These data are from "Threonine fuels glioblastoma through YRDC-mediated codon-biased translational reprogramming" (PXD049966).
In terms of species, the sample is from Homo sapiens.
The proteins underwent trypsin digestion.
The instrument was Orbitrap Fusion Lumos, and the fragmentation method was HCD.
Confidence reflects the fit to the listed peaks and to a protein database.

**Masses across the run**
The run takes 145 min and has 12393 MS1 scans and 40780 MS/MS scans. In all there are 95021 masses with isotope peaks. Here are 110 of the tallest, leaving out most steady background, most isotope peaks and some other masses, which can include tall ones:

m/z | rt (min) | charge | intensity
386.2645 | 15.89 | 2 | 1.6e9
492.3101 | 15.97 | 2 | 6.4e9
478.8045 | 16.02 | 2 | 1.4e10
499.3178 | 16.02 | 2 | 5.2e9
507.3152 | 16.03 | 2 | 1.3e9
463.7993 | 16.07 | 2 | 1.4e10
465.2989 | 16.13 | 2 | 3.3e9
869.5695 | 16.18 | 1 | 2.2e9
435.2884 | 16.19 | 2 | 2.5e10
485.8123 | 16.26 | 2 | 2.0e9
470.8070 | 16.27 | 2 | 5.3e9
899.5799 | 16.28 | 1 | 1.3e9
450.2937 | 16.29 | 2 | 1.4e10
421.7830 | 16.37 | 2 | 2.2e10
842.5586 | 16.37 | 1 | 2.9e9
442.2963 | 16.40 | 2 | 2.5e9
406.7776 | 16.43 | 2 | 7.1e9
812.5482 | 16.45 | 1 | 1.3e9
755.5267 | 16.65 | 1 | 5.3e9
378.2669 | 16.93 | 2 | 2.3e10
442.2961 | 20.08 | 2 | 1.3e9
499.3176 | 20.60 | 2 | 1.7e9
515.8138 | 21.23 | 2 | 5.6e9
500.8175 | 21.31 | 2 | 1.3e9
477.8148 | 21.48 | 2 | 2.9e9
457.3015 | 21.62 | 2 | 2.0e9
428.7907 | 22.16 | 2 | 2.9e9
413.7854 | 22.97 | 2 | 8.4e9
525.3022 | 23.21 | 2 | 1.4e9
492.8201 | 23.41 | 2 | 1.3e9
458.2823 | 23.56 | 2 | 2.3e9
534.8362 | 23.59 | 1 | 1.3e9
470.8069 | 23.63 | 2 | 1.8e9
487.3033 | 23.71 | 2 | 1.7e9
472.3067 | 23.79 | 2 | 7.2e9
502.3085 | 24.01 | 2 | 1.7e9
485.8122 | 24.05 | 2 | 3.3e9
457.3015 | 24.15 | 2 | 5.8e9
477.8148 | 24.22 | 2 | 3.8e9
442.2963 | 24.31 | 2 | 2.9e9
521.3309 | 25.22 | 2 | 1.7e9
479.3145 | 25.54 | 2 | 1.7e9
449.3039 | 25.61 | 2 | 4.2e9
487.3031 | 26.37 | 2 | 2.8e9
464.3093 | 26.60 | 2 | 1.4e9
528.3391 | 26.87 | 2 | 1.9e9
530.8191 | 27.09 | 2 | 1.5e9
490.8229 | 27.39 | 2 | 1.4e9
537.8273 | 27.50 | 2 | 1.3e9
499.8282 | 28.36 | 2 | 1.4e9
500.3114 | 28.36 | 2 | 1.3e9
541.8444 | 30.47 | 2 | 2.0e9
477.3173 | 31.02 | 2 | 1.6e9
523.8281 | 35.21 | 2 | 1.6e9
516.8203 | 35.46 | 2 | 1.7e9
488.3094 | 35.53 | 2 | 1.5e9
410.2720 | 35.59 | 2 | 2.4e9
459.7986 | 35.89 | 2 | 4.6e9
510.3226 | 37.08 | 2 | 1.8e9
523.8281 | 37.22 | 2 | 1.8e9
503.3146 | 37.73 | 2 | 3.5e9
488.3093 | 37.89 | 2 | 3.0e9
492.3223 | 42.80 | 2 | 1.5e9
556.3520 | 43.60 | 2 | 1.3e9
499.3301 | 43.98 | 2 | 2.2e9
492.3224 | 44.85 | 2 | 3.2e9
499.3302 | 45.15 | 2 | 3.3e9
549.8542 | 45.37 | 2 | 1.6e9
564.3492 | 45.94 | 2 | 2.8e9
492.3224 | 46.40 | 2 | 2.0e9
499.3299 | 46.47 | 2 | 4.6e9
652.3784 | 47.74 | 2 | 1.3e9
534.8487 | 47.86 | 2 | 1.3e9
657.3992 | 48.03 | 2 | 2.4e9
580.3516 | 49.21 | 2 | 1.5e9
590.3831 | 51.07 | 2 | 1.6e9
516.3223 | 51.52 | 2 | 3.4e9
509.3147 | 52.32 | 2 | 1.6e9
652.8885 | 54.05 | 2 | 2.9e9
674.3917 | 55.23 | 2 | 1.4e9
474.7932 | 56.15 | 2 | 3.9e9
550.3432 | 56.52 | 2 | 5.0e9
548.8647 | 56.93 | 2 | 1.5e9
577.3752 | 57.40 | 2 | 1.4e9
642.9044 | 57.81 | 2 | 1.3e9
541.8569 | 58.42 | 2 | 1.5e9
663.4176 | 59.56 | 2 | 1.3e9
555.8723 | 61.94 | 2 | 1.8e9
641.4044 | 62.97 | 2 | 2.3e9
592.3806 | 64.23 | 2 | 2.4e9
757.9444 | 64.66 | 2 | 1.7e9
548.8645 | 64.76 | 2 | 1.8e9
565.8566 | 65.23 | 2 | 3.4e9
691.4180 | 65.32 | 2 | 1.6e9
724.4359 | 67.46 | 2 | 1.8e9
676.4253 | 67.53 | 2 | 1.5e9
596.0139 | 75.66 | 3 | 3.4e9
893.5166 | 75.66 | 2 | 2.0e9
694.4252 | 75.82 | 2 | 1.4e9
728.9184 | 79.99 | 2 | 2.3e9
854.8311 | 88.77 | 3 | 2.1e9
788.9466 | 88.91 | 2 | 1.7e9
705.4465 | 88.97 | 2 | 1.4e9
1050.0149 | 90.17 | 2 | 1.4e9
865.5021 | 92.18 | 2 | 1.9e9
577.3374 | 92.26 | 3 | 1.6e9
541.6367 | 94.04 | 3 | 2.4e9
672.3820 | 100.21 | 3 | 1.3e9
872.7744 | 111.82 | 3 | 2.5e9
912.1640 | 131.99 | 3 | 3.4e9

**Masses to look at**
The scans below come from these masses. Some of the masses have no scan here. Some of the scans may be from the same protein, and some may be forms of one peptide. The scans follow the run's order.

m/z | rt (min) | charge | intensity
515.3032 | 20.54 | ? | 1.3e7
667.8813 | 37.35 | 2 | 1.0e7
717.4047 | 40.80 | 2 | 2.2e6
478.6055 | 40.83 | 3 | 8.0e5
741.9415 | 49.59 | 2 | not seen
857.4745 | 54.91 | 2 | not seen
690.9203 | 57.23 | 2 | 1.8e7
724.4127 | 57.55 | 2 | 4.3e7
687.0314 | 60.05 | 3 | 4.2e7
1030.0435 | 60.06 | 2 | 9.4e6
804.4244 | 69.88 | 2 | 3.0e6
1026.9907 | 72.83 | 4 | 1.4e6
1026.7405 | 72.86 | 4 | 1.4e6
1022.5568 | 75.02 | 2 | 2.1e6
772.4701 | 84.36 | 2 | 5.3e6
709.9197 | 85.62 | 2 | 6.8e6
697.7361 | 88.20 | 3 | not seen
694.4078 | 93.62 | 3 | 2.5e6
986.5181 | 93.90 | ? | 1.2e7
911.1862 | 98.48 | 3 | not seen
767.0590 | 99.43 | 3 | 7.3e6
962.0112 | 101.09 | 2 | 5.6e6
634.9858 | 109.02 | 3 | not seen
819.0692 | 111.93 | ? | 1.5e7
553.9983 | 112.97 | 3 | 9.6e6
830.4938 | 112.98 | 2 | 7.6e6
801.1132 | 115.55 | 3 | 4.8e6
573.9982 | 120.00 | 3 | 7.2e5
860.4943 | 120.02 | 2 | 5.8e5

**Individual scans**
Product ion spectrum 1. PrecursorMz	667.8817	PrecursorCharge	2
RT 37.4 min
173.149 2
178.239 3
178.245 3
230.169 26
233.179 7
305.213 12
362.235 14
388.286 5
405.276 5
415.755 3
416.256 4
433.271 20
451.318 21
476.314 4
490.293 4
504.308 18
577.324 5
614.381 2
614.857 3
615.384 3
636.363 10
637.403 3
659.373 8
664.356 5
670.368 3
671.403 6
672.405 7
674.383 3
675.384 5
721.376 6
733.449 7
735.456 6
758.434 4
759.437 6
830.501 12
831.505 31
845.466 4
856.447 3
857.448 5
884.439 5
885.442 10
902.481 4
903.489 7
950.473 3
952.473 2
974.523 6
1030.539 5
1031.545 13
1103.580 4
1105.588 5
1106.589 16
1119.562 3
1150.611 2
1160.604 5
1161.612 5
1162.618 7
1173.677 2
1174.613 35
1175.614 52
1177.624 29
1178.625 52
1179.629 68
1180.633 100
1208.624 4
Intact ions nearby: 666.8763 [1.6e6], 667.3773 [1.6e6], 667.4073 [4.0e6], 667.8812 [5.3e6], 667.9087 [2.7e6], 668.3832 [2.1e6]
Best candidate: (+304.21)-GAGSSGYK(+304.21)
Confidence: 99%
Fragment assignments: 451.32 [y1], 433.27 [b2], 362.24 [b1], 305.21 [tag ion], 636.36 [a5], 671.40 [y3], 721.38 [b6], 577.32 [b4], 884.44 [b7], 405.28 [a2], 664.36 [b5], 490.29 [b3], 902.48 [y6], 758.43 [y4], 845.47 [y5], 856.45 [a7], 614.38 [y2]

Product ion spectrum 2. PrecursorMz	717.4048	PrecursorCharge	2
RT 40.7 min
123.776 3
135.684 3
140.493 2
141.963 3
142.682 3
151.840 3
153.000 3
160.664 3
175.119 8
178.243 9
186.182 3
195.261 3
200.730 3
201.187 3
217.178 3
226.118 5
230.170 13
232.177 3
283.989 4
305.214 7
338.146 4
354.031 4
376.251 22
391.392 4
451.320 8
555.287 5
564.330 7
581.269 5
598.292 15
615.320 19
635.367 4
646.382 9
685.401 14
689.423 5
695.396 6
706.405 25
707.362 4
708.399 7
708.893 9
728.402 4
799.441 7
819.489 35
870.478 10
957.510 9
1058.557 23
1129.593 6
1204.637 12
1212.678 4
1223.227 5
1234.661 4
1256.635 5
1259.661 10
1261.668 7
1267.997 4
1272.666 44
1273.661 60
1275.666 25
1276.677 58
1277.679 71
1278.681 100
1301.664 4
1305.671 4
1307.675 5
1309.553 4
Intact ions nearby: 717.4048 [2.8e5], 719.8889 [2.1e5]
Best candidate: (+304.21)-ATSAALPQSQR
Confidence: 99%
Fragment assignments: 819.49 [b6], 706.41 [b5], 1058.56 [y10], 376.25 [b1], 615.32 [y5], 598.29 [y5-NH3], 870.48 [y8], 708.89 [prec-NH3^2], 957.51 [y9], 175.12 [y1], 564.33 [b3], 708.40 [prec-H2O^2], 799.44 [y7], 305.21 [tag ion], 728.40 [y6], 635.37 [b4]

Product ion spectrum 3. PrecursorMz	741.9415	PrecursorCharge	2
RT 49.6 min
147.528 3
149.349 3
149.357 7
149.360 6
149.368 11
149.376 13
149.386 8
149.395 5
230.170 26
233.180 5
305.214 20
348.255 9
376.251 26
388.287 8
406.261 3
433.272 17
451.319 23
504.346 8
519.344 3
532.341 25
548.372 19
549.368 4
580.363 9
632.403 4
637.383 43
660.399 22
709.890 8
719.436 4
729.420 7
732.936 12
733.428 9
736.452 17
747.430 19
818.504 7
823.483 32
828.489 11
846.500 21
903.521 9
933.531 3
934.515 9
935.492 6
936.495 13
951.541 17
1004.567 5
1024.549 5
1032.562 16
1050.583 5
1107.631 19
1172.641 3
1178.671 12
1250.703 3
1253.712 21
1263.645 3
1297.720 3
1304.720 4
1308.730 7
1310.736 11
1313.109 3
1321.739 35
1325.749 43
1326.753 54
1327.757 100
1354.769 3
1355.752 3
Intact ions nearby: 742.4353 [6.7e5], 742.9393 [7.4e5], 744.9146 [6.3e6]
Best candidate: (+304.21)-AGVQSVGEK(+304.21)
Confidence: 99%
Fragment assignments: 637.38 [y3], 823.48 [y5], 376.25 [b1], 532.34 [b3], 451.32 [y1], 660.40 [b4], 846.50 [b6], 305.21 [tag ion], 1107.63 [y8], 747.43 [b5], 433.27 [b2], 951.54 [y6], 736.45 [y4], 1032.56 [b8], 732.94 [prec-H2O^2], 828.49 [b6-H2O], 733.43 [prec-NH3^2], 348.26 [a1], 903.52 [b7], 934.52 [y6-NH3], 580.36 [y2], 504.35 [a3], 729.42 [b5-H2O], 818.50 [a6], 1004.57 [a8], 719.44 [a5], 632.40 [a4], 933.53 [y6-H2O]

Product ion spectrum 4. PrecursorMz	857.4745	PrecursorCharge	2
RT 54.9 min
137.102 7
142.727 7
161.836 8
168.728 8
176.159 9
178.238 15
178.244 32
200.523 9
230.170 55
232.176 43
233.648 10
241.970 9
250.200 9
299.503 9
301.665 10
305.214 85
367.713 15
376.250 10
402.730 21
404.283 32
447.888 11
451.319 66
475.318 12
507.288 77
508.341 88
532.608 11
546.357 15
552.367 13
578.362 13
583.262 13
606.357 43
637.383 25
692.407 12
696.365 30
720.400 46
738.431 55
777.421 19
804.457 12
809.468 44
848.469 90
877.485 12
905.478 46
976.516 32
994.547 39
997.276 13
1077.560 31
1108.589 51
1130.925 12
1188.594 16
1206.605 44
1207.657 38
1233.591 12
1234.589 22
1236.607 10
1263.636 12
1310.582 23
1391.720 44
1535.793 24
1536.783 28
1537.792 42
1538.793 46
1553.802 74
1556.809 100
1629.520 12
Best candidate: unassigned

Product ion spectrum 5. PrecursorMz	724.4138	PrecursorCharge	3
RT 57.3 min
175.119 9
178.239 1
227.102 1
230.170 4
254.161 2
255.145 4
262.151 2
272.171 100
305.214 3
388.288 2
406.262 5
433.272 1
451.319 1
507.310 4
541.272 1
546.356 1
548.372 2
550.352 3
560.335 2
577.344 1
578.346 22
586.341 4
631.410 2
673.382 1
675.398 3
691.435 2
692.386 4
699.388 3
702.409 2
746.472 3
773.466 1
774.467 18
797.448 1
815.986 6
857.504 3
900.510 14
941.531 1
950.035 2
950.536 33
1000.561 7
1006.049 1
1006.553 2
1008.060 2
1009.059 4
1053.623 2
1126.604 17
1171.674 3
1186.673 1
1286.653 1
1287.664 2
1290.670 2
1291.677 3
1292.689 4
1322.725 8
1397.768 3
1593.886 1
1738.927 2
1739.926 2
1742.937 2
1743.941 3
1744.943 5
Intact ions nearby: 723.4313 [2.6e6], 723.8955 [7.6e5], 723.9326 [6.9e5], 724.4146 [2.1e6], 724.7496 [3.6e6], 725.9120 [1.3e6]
Best candidate: (+304.21)-TTAPVPEPTK(+304.21)PGDPR
Confidence: 99%
Fragment assignments: 272.17 [y2], 950.54 [b13^2], 578.35 [b3], 774.47 [b5], 900.51 [PTK(+304.21)PGD internal], 175.12 [y1], 1000.56 [b7], 815.99 [b10^2], 406.26 [b1], 507.31 [b2], 255.15 [y2-NH3], 586.34 [y8^2], 1397.77 [y10], 746.47 [a5], 699.39 [y10^2], 857.50 [PEPTK(+304.21) internal], 1171.67 [y8], 305.21 [tag ion], 675.40 [b4], 550.35 [a3], 560.34 [b3-H2O], 254.16 [y2-H2O], 631.41 [PTK(+304.21) internal], 702.41 [K(+304.21)PGD internal], 227.10 [PE internal], 1593.89 [y12], 541.27 [y5], 941.53 [b13-H2O^2], 797.45 [y12^2]

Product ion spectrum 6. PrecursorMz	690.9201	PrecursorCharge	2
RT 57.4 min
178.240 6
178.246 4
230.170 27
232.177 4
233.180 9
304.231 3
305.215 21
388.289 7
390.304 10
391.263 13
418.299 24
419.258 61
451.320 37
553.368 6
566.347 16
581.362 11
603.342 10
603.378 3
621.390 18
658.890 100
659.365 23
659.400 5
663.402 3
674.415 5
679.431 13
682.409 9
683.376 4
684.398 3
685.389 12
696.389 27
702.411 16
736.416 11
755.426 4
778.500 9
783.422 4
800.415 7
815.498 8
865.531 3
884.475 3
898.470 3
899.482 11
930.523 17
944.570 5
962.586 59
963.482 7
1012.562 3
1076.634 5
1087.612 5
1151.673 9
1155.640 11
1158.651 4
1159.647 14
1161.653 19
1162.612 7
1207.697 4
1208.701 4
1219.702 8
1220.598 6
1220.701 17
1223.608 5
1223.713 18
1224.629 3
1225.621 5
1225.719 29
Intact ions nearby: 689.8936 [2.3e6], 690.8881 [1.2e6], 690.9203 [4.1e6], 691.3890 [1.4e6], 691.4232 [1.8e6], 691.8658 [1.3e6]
Best candidate: (+304.21)-NPSVIDK(+304.21)
Confidence: 99%
Fragment assignments: 419.26 [b1], 962.59 [y6], 451.32 [y1], 305.22 [tag ion], 930.52 [b6], 702.41 [b4], 566.35 [y2], 391.26 [a1], 679.43 [y3], 685.39 [b4-NH3], 603.34 [b3], 778.50 [y4], 682.41 [prec-NH3^2], 815.50 [b5], 944.57 [y6-H2O], 674.42 [a4], 865.53 [y5], 684.40 [b4-H2O]

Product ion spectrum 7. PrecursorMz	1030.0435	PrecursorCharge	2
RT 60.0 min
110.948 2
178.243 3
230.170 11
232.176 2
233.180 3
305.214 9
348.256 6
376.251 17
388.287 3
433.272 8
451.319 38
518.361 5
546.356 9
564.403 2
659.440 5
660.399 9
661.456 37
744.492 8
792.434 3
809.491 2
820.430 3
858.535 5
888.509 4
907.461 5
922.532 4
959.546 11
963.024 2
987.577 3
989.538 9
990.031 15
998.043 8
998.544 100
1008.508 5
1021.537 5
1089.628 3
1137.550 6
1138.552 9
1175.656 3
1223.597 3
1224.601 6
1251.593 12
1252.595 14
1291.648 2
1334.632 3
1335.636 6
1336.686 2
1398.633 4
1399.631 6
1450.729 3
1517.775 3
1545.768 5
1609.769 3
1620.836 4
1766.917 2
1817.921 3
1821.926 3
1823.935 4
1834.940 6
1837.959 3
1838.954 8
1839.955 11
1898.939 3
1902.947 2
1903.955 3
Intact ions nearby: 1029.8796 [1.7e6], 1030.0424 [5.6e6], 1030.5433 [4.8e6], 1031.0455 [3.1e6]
Best candidate: (+304.21)-AGLNC(+57.02)STENM(+15.99)PIK(+304.21)
Confidence: 99%
Fragment assignments: 451.32 [y1], 661.46 [y3], 376.25 [b1], 1252.60 [b9 13C], 1251.59 [b9], 546.36 [b3], 660.40 [b4], 305.21 [tag ion], 744.49 [y4-CH4SO], 433.27 [b2], 998.04 [prec-CH4SO^2], 1137.55 [b8], 348.26 [a1], 1399.63 [b10 13C], 1008.51 [b7], 518.36 [a3], 858.54 [y5-CH4SO], 1021.54 [prec-NH3^2], 907.46 [b6], 1398.63 [b10], 922.53 [y5], 1334.63 [b10-CH4SO], 820.43 [b5], 792.43 [a5], 1175.66 [y8-CH4SO], 1223.60 [a9], 987.58 [y6-CH4SO], 564.40 [y2]

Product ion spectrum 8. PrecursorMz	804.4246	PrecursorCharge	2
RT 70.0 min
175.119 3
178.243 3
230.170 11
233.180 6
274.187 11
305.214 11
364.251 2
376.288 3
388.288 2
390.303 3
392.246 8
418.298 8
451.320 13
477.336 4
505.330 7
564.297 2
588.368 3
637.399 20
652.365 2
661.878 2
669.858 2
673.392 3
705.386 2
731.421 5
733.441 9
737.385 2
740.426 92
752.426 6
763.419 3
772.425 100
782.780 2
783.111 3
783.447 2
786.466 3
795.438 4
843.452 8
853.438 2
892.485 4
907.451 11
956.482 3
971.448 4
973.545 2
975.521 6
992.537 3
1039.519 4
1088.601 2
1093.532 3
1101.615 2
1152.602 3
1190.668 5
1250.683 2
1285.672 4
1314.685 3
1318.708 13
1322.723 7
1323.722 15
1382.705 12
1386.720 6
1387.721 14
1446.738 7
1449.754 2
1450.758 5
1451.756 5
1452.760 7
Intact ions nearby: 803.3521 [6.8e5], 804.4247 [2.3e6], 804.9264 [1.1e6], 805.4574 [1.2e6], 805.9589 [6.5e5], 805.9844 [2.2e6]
Best candidate: (+304.21)-SLM(+15.99)GM(+15.99)DWK(+304.21)
Confidence: 90%
Fragment assignments: 772.43 [prec-CH4SO^2], 637.40 [y2], 451.32 [y1], 907.45 [b6-CH4SO], 305.21 [tag ion], 392.25 [b1], 505.33 [b2], 752.43 [y3], 1039.52 [y6-CH4SO], 971.45 [b6], 892.49 [y5-CH4SO], 477.34 [a2], 588.37 [b3-CH4SO], 1093.53 [b7-CH4SO], 1152.60 [y7-CH4SO], 956.48 [y5], 364.25 [a1], 652.37 [b3]

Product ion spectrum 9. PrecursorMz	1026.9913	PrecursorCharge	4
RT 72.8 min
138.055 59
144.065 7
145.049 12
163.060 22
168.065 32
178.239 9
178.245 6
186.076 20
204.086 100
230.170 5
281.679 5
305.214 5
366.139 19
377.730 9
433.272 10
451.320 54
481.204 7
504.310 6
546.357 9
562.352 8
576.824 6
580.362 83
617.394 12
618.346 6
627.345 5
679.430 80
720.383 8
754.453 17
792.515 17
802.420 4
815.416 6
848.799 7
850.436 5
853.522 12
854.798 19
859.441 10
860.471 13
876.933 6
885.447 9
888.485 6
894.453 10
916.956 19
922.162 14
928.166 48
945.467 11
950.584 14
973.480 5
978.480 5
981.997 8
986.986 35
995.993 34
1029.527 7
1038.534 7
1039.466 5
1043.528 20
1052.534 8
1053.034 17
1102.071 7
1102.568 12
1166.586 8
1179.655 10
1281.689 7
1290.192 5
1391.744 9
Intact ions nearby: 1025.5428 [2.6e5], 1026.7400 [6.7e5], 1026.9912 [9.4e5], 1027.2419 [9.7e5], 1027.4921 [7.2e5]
Best candidate: (+304.21)-QAIHVGNQTFNDGTIVEK(+304.21) carrying about 1525 Da of N-glycan of unsettled composition, taking the precursor as the M+1 isotope peak
Confidence: 90%
Fragment assignments: 204.09 [oxonium HexNAc], 580.36 [y2], 679.43 [y3], 138.06 [oxonium HexNAc fragment], 451.32 [y1], 928.17 [Y1^3], 168.07 [oxonium HexNAc-2H2O], 186.08 [oxonium HexNAc-H2O], 366.14 [oxonium HexHexNAc], 792.52 [y4], 754.45 [b4], 950.58 [y6], 860.47 [Y0^3], 617.39 [b3], 853.52 [b5], 1179.66 [y8], 894.45 [b14^2], 433.27 [b1], 885.45 [b14-H2O^2], 377.73 [b4^2], 1391.74 [Y1^2], 562.35 [y2-H2O], 144.07 [oxonium HexNAc fragment], 815.42 [b12^2], 618.35 [b9-H2O^2], 576.82 [b8^2], 504.31 [b2], 281.68 [y2-H2O^2], 305.21 [tag ion], 627.35 [b9^2]

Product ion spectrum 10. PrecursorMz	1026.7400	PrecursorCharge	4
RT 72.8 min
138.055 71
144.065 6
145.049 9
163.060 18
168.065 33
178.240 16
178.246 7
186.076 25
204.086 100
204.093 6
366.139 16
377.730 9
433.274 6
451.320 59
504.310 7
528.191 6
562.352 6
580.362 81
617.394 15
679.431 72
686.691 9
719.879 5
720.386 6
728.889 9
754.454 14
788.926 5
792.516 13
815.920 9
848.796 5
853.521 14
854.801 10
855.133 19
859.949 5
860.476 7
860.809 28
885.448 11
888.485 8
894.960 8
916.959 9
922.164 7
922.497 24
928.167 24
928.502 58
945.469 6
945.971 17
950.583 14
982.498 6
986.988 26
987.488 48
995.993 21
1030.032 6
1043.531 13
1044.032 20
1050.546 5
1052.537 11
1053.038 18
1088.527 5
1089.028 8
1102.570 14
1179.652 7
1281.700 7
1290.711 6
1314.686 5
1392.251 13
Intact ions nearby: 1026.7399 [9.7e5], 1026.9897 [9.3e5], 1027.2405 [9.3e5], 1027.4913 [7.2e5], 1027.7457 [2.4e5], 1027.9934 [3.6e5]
Best candidate: (+304.21)-QAIHVGNQTFNDGTIVEK(+304.21) with an N-glycan of about 1525 Da, composition not settled
Confidence: 90%
Fragment assignments: 204.09 [oxonium HexNAc], 580.36 [y2], 679.43 [y3], 138.06 [oxonium HexNAc fragment], 451.32 [y1], 928.50 [Y1^3 13C], 168.07 [oxonium HexNAc-2H2O], 186.08 [oxonium HexNAc-H2O], 928.17 [Y1^3], 366.14 [oxonium HexHexNAc], 617.39 [b3], 950.58 [y6], 853.52 [b5], 754.45 [b4], 792.52 [y4], 885.45 [b14-H2O^2], 377.73 [b4^2], 504.31 [b2], 860.48 [Y0^3], 1179.65 [y8], 528.19 [oxonium Hex2HexNAc], 433.27 [b1], 562.35 [y2-H2O], 144.07 [oxonium HexNAc fragment]

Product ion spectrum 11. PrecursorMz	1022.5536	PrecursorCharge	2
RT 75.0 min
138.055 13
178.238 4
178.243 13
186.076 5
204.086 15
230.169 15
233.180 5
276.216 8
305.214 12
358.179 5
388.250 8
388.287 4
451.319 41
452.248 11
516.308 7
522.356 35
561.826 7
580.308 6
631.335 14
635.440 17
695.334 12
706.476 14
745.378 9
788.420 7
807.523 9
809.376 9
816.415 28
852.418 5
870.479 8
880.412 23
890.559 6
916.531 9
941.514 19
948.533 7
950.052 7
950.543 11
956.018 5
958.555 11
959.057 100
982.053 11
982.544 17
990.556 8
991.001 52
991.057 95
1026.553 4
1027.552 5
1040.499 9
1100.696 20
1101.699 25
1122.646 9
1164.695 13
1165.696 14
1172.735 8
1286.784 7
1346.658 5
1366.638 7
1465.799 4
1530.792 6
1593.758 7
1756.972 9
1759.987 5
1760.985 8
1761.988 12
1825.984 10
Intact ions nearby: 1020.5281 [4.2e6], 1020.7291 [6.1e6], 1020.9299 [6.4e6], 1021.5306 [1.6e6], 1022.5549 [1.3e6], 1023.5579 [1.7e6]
Best candidate: (+304.21)-M(+15.99)QDNAPLM(+15.99)TALAK(+304.21)
Confidence: 99%
Fragment assignments: 451.32 [y1], 522.36 [y2], 816.42 [b5-CH4SO], 1101.70 [y8-CH4SO 13C], 880.41 [b5], 1100.70 [y8-CH4SO], 635.44 [y3], 631.34 [b3-CH4SO], 1165.70 [y8 13C], 706.48 [y4], 1164.70 [y8], 305.21 [tag ion], 695.33 [b3], 452.25 [b1], 745.38 [b4-CH4SO], 807.52 [y5], 809.38 [b4], 990.56 [prec-CH4SO^2], 516.31 [b2-CH4SO], 788.42 [y12-NH3^2], 580.31 [b2], 890.56 [y6-CH4SO], 852.42 [a5], 1027.55 [b7-CH4SO 13C], 358.18 [PLM(+15.99) internal], 1026.55 [b7-CH4SO]

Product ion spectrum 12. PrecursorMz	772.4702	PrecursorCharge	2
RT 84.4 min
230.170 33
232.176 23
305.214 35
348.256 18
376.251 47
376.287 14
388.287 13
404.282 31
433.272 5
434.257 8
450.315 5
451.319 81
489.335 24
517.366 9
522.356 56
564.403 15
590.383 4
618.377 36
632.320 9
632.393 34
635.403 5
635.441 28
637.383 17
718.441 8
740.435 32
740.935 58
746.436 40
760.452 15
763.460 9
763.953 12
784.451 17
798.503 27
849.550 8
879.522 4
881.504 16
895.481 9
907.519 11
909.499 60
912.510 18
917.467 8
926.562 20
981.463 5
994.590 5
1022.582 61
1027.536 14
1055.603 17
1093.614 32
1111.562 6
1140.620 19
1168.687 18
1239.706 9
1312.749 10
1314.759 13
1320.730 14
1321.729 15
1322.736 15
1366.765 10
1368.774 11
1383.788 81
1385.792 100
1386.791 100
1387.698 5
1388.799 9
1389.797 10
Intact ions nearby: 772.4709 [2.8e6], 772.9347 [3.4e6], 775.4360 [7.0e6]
Best candidate: unknown

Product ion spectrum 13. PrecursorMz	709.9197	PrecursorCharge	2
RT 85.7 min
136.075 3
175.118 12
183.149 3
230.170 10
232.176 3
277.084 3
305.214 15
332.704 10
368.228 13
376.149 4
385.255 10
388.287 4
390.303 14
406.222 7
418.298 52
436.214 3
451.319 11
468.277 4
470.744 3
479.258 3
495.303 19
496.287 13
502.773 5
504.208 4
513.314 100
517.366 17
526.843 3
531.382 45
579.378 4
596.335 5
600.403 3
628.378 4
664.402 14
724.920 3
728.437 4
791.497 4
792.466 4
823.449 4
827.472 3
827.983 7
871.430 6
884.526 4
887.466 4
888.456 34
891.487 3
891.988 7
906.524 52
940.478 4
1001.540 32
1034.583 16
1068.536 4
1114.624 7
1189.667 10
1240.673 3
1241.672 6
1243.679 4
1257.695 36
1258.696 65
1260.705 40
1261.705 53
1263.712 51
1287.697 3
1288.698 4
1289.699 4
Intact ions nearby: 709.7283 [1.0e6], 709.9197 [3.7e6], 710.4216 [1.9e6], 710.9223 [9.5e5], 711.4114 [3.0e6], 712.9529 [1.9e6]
Best candidate: (+304.21)-ILPYDQPLR
Confidence: 99%
Fragment assignments: 513.31 [y4], 906.52 [b5], 418.30 [b1], 531.38 [b2], 888.46 [y7], 1001.54 [y8], 495.30 [y4-H2O], 1034.58 [b6], 305.21 [tag ion], 390.30 [a1], 368.23 [y3-NH3], 496.29 [y4-NH3], 175.12 [y1], 385.26 [y3], 871.43 [y7-NH3], 791.50 [b4], 504.21 [PYDQ internal], 376.15 [PYD internal], 136.08 [Imm-Y], 436.21 [y7-NH3^2]

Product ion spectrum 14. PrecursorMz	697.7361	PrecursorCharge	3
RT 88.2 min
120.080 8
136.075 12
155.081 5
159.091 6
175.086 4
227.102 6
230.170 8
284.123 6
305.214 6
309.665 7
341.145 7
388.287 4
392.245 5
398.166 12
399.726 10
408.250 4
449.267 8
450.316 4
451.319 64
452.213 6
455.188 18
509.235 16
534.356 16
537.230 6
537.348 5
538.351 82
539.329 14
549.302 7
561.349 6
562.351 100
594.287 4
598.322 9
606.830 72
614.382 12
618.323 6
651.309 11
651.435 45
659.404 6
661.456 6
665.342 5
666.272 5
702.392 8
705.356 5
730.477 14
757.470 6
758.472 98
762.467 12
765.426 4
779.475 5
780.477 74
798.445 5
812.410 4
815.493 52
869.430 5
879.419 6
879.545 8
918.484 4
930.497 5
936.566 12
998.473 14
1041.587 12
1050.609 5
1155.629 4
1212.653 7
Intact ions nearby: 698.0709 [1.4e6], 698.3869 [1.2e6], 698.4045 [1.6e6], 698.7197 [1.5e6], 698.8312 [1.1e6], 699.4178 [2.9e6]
Best candidate: (+304.21)-SGLPVGPENGVELSK(+304.21)
Confidence: 99%
Fragment assignments: 562.35 [b3], 758.47 [b5], 538.35 [y2], 780.48 [y4], 451.32 [y1], 815.49 [b6], 651.44 [y3], 534.36 [a3], 730.48 [a5], 1041.59 [b8], 762.47 [y4-H2O], 398.17 [GPEN internal], 936.57 [y6], 449.27 [b2], 879.55 [y5], 341.15 [PEN internal], 1212.65 [b10], 284.12 [GPE internal], 659.40 [b4], 305.21 [tag ion], 227.10 [PE internal], 155.08 [GP internal], 1050.61 [y7], 392.25 [b1], 1155.63 [b9], 765.43 [y12^2], 594.29 [PVGPEN internal]

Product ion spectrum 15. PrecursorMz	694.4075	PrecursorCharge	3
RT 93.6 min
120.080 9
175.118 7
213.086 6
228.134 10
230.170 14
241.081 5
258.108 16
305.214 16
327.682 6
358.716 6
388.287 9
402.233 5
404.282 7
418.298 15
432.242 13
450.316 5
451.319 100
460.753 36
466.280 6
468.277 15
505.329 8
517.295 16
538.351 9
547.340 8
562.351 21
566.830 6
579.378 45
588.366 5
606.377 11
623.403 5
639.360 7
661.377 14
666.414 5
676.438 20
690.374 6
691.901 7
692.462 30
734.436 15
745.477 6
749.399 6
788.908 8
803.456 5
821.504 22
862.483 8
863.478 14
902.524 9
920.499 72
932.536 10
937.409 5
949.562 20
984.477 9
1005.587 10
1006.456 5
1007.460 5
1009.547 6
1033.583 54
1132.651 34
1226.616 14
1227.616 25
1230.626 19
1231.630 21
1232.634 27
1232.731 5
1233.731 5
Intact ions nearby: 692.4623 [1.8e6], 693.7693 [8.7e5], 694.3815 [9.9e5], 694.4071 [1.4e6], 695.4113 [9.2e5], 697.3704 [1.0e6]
Best candidate: (+304.21)-LSTQEGLVQELQK(+304.21)
Confidence: 99%
Fragment assignments: 451.32 [y1], 920.50 [b6], 1033.58 [b7], 579.38 [y2], 1132.65 [b8], 692.46 [y3], 821.50 [y4], 562.35 [y2-NH3], 949.56 [y5], 258.11 [QE internal], 305.21 [tag ion], 734.44 [b4], 418.30 [b1], 863.48 [b5], 606.38 [b3], 1005.59 [a7], 228.13 [VQ internal], 932.54 [y5-NH3], 505.33 [b2], 466.28 [y5-H2O^2], 588.37 [b3-H2O]

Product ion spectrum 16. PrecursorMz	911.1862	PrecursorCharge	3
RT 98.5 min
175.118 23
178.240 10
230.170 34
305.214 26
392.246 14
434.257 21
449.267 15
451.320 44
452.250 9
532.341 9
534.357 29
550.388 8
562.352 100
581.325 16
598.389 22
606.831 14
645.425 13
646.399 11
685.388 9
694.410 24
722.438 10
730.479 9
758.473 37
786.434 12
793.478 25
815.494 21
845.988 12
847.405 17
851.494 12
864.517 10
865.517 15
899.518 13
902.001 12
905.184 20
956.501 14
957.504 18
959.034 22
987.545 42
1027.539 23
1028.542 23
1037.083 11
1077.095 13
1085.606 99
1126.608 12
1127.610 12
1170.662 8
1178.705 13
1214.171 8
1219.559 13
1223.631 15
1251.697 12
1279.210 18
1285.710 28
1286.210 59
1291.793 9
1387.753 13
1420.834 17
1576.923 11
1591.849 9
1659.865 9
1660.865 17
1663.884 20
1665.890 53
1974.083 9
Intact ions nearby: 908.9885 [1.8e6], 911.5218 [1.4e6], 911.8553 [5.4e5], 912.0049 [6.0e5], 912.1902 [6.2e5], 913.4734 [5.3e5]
Relative to scan 14, this peptide measures about 640.35 Da heavier. Recurring here: scan 14's b1, b2, b3, b5 and b6. Shifted by that mass, divided by the ion's charge: that scan's y2 to 1178.71 (y7 here), y3 to 1291.79 (y8 here), y4 to 1420.83 (y9 here), y6 to 1576.92 (y11 here), y12^2 to 1085.61 (y17^2 here).
Best candidate: (+304.21)-SGLPVGPENGVELSK(+304.21)EELIR
Confidence: 99%
Fragment assignments: 562.35 [b3], 1085.61 [y17^2], 987.55 [y15^2], 758.47 [b5], 534.36 [a3], 305.21 [tag ion], 175.12 [y1], 959.03 [y14^2], 815.49 [b6], 905.18 [prec-H2O^3], 1420.83 [y9], 449.27 [b2], 392.25 [b1], 1178.71 [y7], 1077.10 [y17-NH3^2], 902.00 [y13-NH3^2], 845.99 [y12^2], 1576.92 [y11], 646.40 [y8^2], 1291.79 [y8], 730.48 [a5], 1974.08 [y15], 1214.17 [b18-NH3^2], 1170.66 [y19^2]

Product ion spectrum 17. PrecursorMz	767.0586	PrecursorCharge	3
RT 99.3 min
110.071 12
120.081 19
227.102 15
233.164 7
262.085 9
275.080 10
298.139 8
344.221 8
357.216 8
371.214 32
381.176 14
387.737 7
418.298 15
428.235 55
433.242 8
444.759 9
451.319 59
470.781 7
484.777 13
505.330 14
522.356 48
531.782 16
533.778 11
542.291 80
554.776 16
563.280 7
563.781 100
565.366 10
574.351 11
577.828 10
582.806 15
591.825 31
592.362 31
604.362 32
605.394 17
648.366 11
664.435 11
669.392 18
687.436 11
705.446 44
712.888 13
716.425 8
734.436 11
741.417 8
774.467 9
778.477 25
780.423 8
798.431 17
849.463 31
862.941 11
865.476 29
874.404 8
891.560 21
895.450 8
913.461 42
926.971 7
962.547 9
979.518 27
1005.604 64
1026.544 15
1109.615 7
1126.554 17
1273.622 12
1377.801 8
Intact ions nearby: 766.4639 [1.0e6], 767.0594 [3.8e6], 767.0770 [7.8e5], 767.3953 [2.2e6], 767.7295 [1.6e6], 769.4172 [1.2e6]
Best candidate: (+304.21)-SLSLC(+57.02)NM(+15.99)FLDEM(+15.99)AK(+304.21)
Confidence: 98%
Fragment assignments: 451.32 [y1], 522.36 [y2], 705.45 [b4], 913.46 [y5], 849.46 [y5-CH4SO], 592.36 [b3], 865.48 [b5], 979.52 [b6], 120.08 [Imm-F], 669.39 [y3], 1126.55 [b7], 798.43 [y4], 605.39 [y3-CH4SO], 1026.54 [y6], 505.33 [b2], 1273.62 [b8], 574.35 [b3-H2O], 734.44 [y4-CH4SO], 687.44 [b4-H2O], 962.55 [y6-CH4SO], 780.42 [y4-H2O], 895.45 [y5-H2O], 1109.62 [y7-CH4SO]

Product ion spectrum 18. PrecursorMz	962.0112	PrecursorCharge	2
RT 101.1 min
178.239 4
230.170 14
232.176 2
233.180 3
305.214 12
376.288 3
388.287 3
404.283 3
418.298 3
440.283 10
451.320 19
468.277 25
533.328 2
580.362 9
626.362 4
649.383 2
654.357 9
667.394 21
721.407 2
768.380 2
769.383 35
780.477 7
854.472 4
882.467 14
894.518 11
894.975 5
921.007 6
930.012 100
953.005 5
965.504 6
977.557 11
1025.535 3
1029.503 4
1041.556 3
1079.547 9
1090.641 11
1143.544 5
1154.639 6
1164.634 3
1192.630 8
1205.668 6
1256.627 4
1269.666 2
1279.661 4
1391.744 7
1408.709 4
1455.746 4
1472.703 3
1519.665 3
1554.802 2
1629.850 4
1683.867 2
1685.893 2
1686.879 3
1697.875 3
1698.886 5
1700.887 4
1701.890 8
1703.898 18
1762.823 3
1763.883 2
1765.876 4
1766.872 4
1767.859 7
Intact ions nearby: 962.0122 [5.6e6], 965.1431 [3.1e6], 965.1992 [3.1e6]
Best candidate: (+304.21)-YWDLM(+15.99)NLSEK(+304.21)
Confidence: 99%
Fragment assignments: 930.01 [prec-CH4SO^2], 769.38 [b3], 468.28 [b1], 667.39 [y3], 451.32 [y1], 882.47 [b4], 305.21 [tag ion], 894.52 [y5], 977.56 [y6-CH4SO], 1090.64 [y7-CH4SO], 440.28 [a1], 580.36 [y2], 1079.55 [b6-CH4SO], 654.36 [b2], 1192.63 [b7-CH4SO], 780.48 [y4], 1391.74 [y9-CH4SO], 1154.64 [y7], 1205.67 [y8-CH4SO], 965.50 [b5-CH4SO], 953.01 [prec-H2O^2], 1143.54 [b6], 626.36 [a2], 1256.63 [b7], 1029.50 [b5], 854.47 [a4], 1279.66 [b8-CH4SO], 1408.71 [b9-CH4SO], 1455.75 [y9], 1041.56 [y6], 1472.70 [b9], 1269.67 [y8], 649.38 [y3-H2O]

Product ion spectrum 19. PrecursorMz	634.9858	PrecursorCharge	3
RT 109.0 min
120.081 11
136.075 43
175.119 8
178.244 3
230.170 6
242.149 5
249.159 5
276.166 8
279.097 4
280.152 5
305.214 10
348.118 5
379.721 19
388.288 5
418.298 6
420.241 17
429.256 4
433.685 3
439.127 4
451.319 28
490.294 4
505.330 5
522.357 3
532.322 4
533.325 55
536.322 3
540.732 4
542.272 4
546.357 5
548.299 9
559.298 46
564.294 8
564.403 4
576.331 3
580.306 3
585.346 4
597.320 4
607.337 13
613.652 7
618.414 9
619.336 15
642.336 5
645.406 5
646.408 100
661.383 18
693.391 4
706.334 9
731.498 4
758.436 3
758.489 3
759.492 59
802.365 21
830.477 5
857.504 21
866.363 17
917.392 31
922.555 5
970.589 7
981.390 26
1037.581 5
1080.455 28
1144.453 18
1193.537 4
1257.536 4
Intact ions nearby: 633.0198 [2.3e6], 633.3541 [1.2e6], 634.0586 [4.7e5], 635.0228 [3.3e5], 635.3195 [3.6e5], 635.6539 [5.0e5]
Best candidate: (+304.21)-DLLLYDC(+57.02)M(+15.99)PWTR
Confidence: 99%
Fragment assignments: 646.41 [b3], 759.49 [b4], 533.33 [b2], 559.30 [y4], 136.08 [Imm-Y], 917.39 [y7-CH4SO], 1080.46 [y8-CH4SO], 981.39 [y7], 802.37 [y6-CH4SO], 1144.45 [y8], 866.36 [y6], 420.24 [b1], 305.21 [tag ion], 618.41 [a3], 706.33 [y5], 175.12 [y1], 276.17 [y2], 613.65 [prec-CH4SO^3], 505.33 [a2], 1037.58 [b6], 280.15 [y4^2], 922.56 [b5], 642.34 [y5-CH4SO], 1193.54 [y9-CH4SO], 279.10 [YD internal], 542.27 [y4-NH3], 1257.54 [y9], 731.50 [a4], 439.13 [YDC(+57.02) internal], 433.69 [y6^2]

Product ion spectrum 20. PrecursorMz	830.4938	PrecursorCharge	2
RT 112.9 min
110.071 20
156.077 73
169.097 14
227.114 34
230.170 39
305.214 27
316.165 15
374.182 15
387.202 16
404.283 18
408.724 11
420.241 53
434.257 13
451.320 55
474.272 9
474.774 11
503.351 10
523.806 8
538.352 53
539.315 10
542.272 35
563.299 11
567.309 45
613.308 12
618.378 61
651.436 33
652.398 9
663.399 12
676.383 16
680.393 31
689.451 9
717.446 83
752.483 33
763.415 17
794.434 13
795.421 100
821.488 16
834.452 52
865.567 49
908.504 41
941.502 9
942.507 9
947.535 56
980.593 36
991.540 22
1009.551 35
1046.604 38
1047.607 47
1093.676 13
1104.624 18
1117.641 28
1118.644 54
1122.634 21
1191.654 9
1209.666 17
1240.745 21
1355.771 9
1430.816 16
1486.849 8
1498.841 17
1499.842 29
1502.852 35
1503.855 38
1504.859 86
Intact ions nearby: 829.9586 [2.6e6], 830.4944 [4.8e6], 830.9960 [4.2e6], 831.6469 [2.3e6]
Best candidate: (+304.21)-DFIDLTLSK(+304.21)
Confidence: 99%
Fragment assignments: 795.42 [b4], 451.32 [y1], 538.35 [y2], 420.24 [b1], 865.57 [y5], 567.31 [b2], 908.50 [b5], 980.59 [y6], 1009.55 [b6], 651.44 [y3], 752.48 [y4], 680.39 [b3], 305.21 [tag ion], 991.54 [b6-H2O], 1122.63 [b7], 1240.75 [y8], 1104.62 [b7-H2O], 1209.67 [b8], 821.49 [prec-H2O^2], 1093.68 [y7], 539.32 [a2], 652.40 [a3], 1191.65 [b8-H2O]

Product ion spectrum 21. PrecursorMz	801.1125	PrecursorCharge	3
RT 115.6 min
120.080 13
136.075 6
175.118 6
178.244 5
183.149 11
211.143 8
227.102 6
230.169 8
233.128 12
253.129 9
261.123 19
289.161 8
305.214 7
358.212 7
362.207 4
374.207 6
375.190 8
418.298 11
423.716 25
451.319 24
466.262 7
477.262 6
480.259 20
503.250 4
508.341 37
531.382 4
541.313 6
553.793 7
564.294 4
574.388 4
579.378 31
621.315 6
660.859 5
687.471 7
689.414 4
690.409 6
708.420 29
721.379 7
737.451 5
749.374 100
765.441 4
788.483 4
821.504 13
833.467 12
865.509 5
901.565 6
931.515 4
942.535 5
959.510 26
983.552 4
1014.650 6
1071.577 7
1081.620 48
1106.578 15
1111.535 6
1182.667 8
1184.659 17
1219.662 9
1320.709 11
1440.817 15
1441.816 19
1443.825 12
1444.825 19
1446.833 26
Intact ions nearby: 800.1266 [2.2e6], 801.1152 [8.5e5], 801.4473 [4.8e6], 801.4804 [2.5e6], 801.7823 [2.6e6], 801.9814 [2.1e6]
Best candidate: (+304.21)-GDSGQPLFLTPYIEAGK(+304.21)
Confidence: 99%
Fragment assignments: 749.37 [b5], 1081.62 [y7], 508.34 [y2], 579.38 [y3], 708.42 [y4], 959.51 [b7], 451.32 [y1], 261.12 [PY internal], 1106.58 [b8], 120.08 [Imm-F], 821.50 [y5], 233.13 [PY-CO internal], 183.15 [PL-CO internal], 1320.71 [b10], 1219.66 [b9], 211.14 [PL internal], 1182.67 [y8], 721.38 [a5], 305.21 [tag ion], 358.21 [PLF internal], 541.31 [y7^2], 690.41 [y4-H2O], 136.08 [Imm-Y], 374.21 [PYI internal], 621.32 [b4], 477.26 [b2], 564.29 [b3], 931.52 [a7], 503.25 [PYIE internal], 362.21 [FLT internal]

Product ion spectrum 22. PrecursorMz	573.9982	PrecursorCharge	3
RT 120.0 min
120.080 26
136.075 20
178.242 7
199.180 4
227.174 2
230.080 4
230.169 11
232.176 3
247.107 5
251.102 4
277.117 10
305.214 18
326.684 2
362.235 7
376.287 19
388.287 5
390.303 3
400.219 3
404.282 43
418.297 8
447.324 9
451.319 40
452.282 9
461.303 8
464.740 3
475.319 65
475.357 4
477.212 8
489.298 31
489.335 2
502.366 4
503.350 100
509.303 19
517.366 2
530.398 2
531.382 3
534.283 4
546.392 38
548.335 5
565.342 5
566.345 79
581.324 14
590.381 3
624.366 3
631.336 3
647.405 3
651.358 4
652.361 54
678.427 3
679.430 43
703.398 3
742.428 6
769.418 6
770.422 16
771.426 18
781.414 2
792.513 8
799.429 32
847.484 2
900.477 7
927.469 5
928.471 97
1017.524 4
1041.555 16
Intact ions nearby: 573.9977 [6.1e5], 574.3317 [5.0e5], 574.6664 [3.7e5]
Best candidate: (+304.21)-FEAFEILDK(+304.21)
Confidence: 99%
Fragment assignments: 928.47 [b5], 566.35 [y2], 652.36 [b3], 679.43 [y3], 451.32 [y1], 799.43 [b4], 120.08 [Imm-F], 305.21 [tag ion], 1041.56 [b6], 581.32 [b2], 277.12 [FE internal], 452.28 [b1], 792.51 [y4], 900.48 [a5], 548.34 [y2-H2O], 199.18 [IL-CO internal], 624.37 [a3], 781.41 [b4-H2O], 227.17 [IL internal]

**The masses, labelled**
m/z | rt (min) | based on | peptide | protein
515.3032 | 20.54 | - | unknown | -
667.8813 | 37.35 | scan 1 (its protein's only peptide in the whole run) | (+304.21)-GAGSSGYK(+304.21) | FOXK2 (rests on one peptide)
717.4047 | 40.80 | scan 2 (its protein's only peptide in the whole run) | (+304.21)-ATSAALPQSQR | FRMD4A (rests on one peptide)
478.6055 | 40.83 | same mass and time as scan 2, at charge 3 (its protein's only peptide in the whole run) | (+304.21)-ATSAALPQSQR | FRMD4A (rests on one peptide)
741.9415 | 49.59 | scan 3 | (+304.21)-AGVQSVGEK(+304.21) | ZC3H18
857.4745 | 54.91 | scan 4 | unknown | -
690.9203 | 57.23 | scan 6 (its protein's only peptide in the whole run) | (+304.21)-NPSVIDK(+304.21) | TIMMDC1 (rests on one peptide)
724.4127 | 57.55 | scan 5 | (+304.21)-TTAPVPEPTK(+304.21)PGDPR | ZC3H18
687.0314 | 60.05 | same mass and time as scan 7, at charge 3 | (+304.21)-AGLNC(+57.02)STENM(+15.99)PIK(+304.21) | EIF2S1
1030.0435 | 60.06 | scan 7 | (+304.21)-AGLNC(+57.02)STENM(+15.99)PIK(+304.21) | EIF2S1
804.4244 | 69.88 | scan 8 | (+304.21)-SLM(+15.99)GM(+15.99)DWK(+304.21) | CPVL
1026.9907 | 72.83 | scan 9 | (+304.21)-QAIHVGNQTFNDGTIVEK(+304.21) carrying about 1525 Da of N-glycan of unsettled composition, taking the precursor as the M+1 isotope peak | CPVL
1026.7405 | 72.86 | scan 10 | (+304.21)-QAIHVGNQTFNDGTIVEK(+304.21), glycosylated (about 1525 Da of glycan, composition uncertain) | CPVL
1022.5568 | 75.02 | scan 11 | (+304.21)-M(+15.99)QDNAPLM(+15.99)TALAK(+304.21) | SRPRA
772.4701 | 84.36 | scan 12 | unknown | -
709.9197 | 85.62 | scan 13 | (+304.21)-ILPYDQPLR | CPVL
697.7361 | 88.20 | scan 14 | (+304.21)-SGLPVGPENGVELSK(+304.21) | SRPRA
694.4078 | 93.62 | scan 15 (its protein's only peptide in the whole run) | (+304.21)-LSTQEGLVQELQK(+304.21) | KIFC1 (rests on one peptide)
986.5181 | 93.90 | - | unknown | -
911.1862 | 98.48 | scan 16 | (+304.21)-SGLPVGPENGVELSK(+304.21)EELIR | SRPRA
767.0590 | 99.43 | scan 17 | (+304.21)-SLSLC(+57.02)NM(+15.99)FLDEM(+15.99)AK(+304.21) | NCKAP1
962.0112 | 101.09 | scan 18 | (+304.21)-YWDLM(+15.99)NLSEK(+304.21) | GTPBP4
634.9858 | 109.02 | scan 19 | (+304.21)-DLLLYDC(+57.02)M(+15.99)PWTR | SNTB2
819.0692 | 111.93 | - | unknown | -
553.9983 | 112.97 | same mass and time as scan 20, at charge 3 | (+304.21)-DFIDLTLSK(+304.21) | GTPBP4
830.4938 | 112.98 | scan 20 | (+304.21)-DFIDLTLSK(+304.21) | GTPBP4
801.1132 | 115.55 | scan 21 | (+304.21)-GDSGQPLFLTPYIEAGK(+304.21) | CPVL
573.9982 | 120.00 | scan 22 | (+304.21)-FEAFEILDK(+304.21) | CPVL
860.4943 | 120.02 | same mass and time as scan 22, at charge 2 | (+304.21)-FEAFEILDK(+304.21) | CPVL

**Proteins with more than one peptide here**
- Scans 3 and 5: 2 peptides of Zinc finger CCCH domain-containing protein 18 (ZC3H18, Q86VM9). These scans cover residues 169-177 and 652-666 of its 953 residues.
- Scans 8, 9, 10, 13, 21 and 22: 5 peptides of Probable serine carboxypeptidase CPVL (CPVL, Q9H3G5). These scans cover residues 37-53, 284-292, 340-357, 399-406 and 449-457 of its 476 residues.
- Scans 11, 14 and 16: 3 peptides of Signal recognition particle receptor subunit alpha (SRPRA, P08240). These scans cover residues 192-211 and 525-537 of its 638 residues.
- Scans 18 and 20: 2 peptides of GTP-binding protein 4 (GTPBP4, Q9BZE4). These scans cover residues 17-25 and 416-425 of its 634 residues.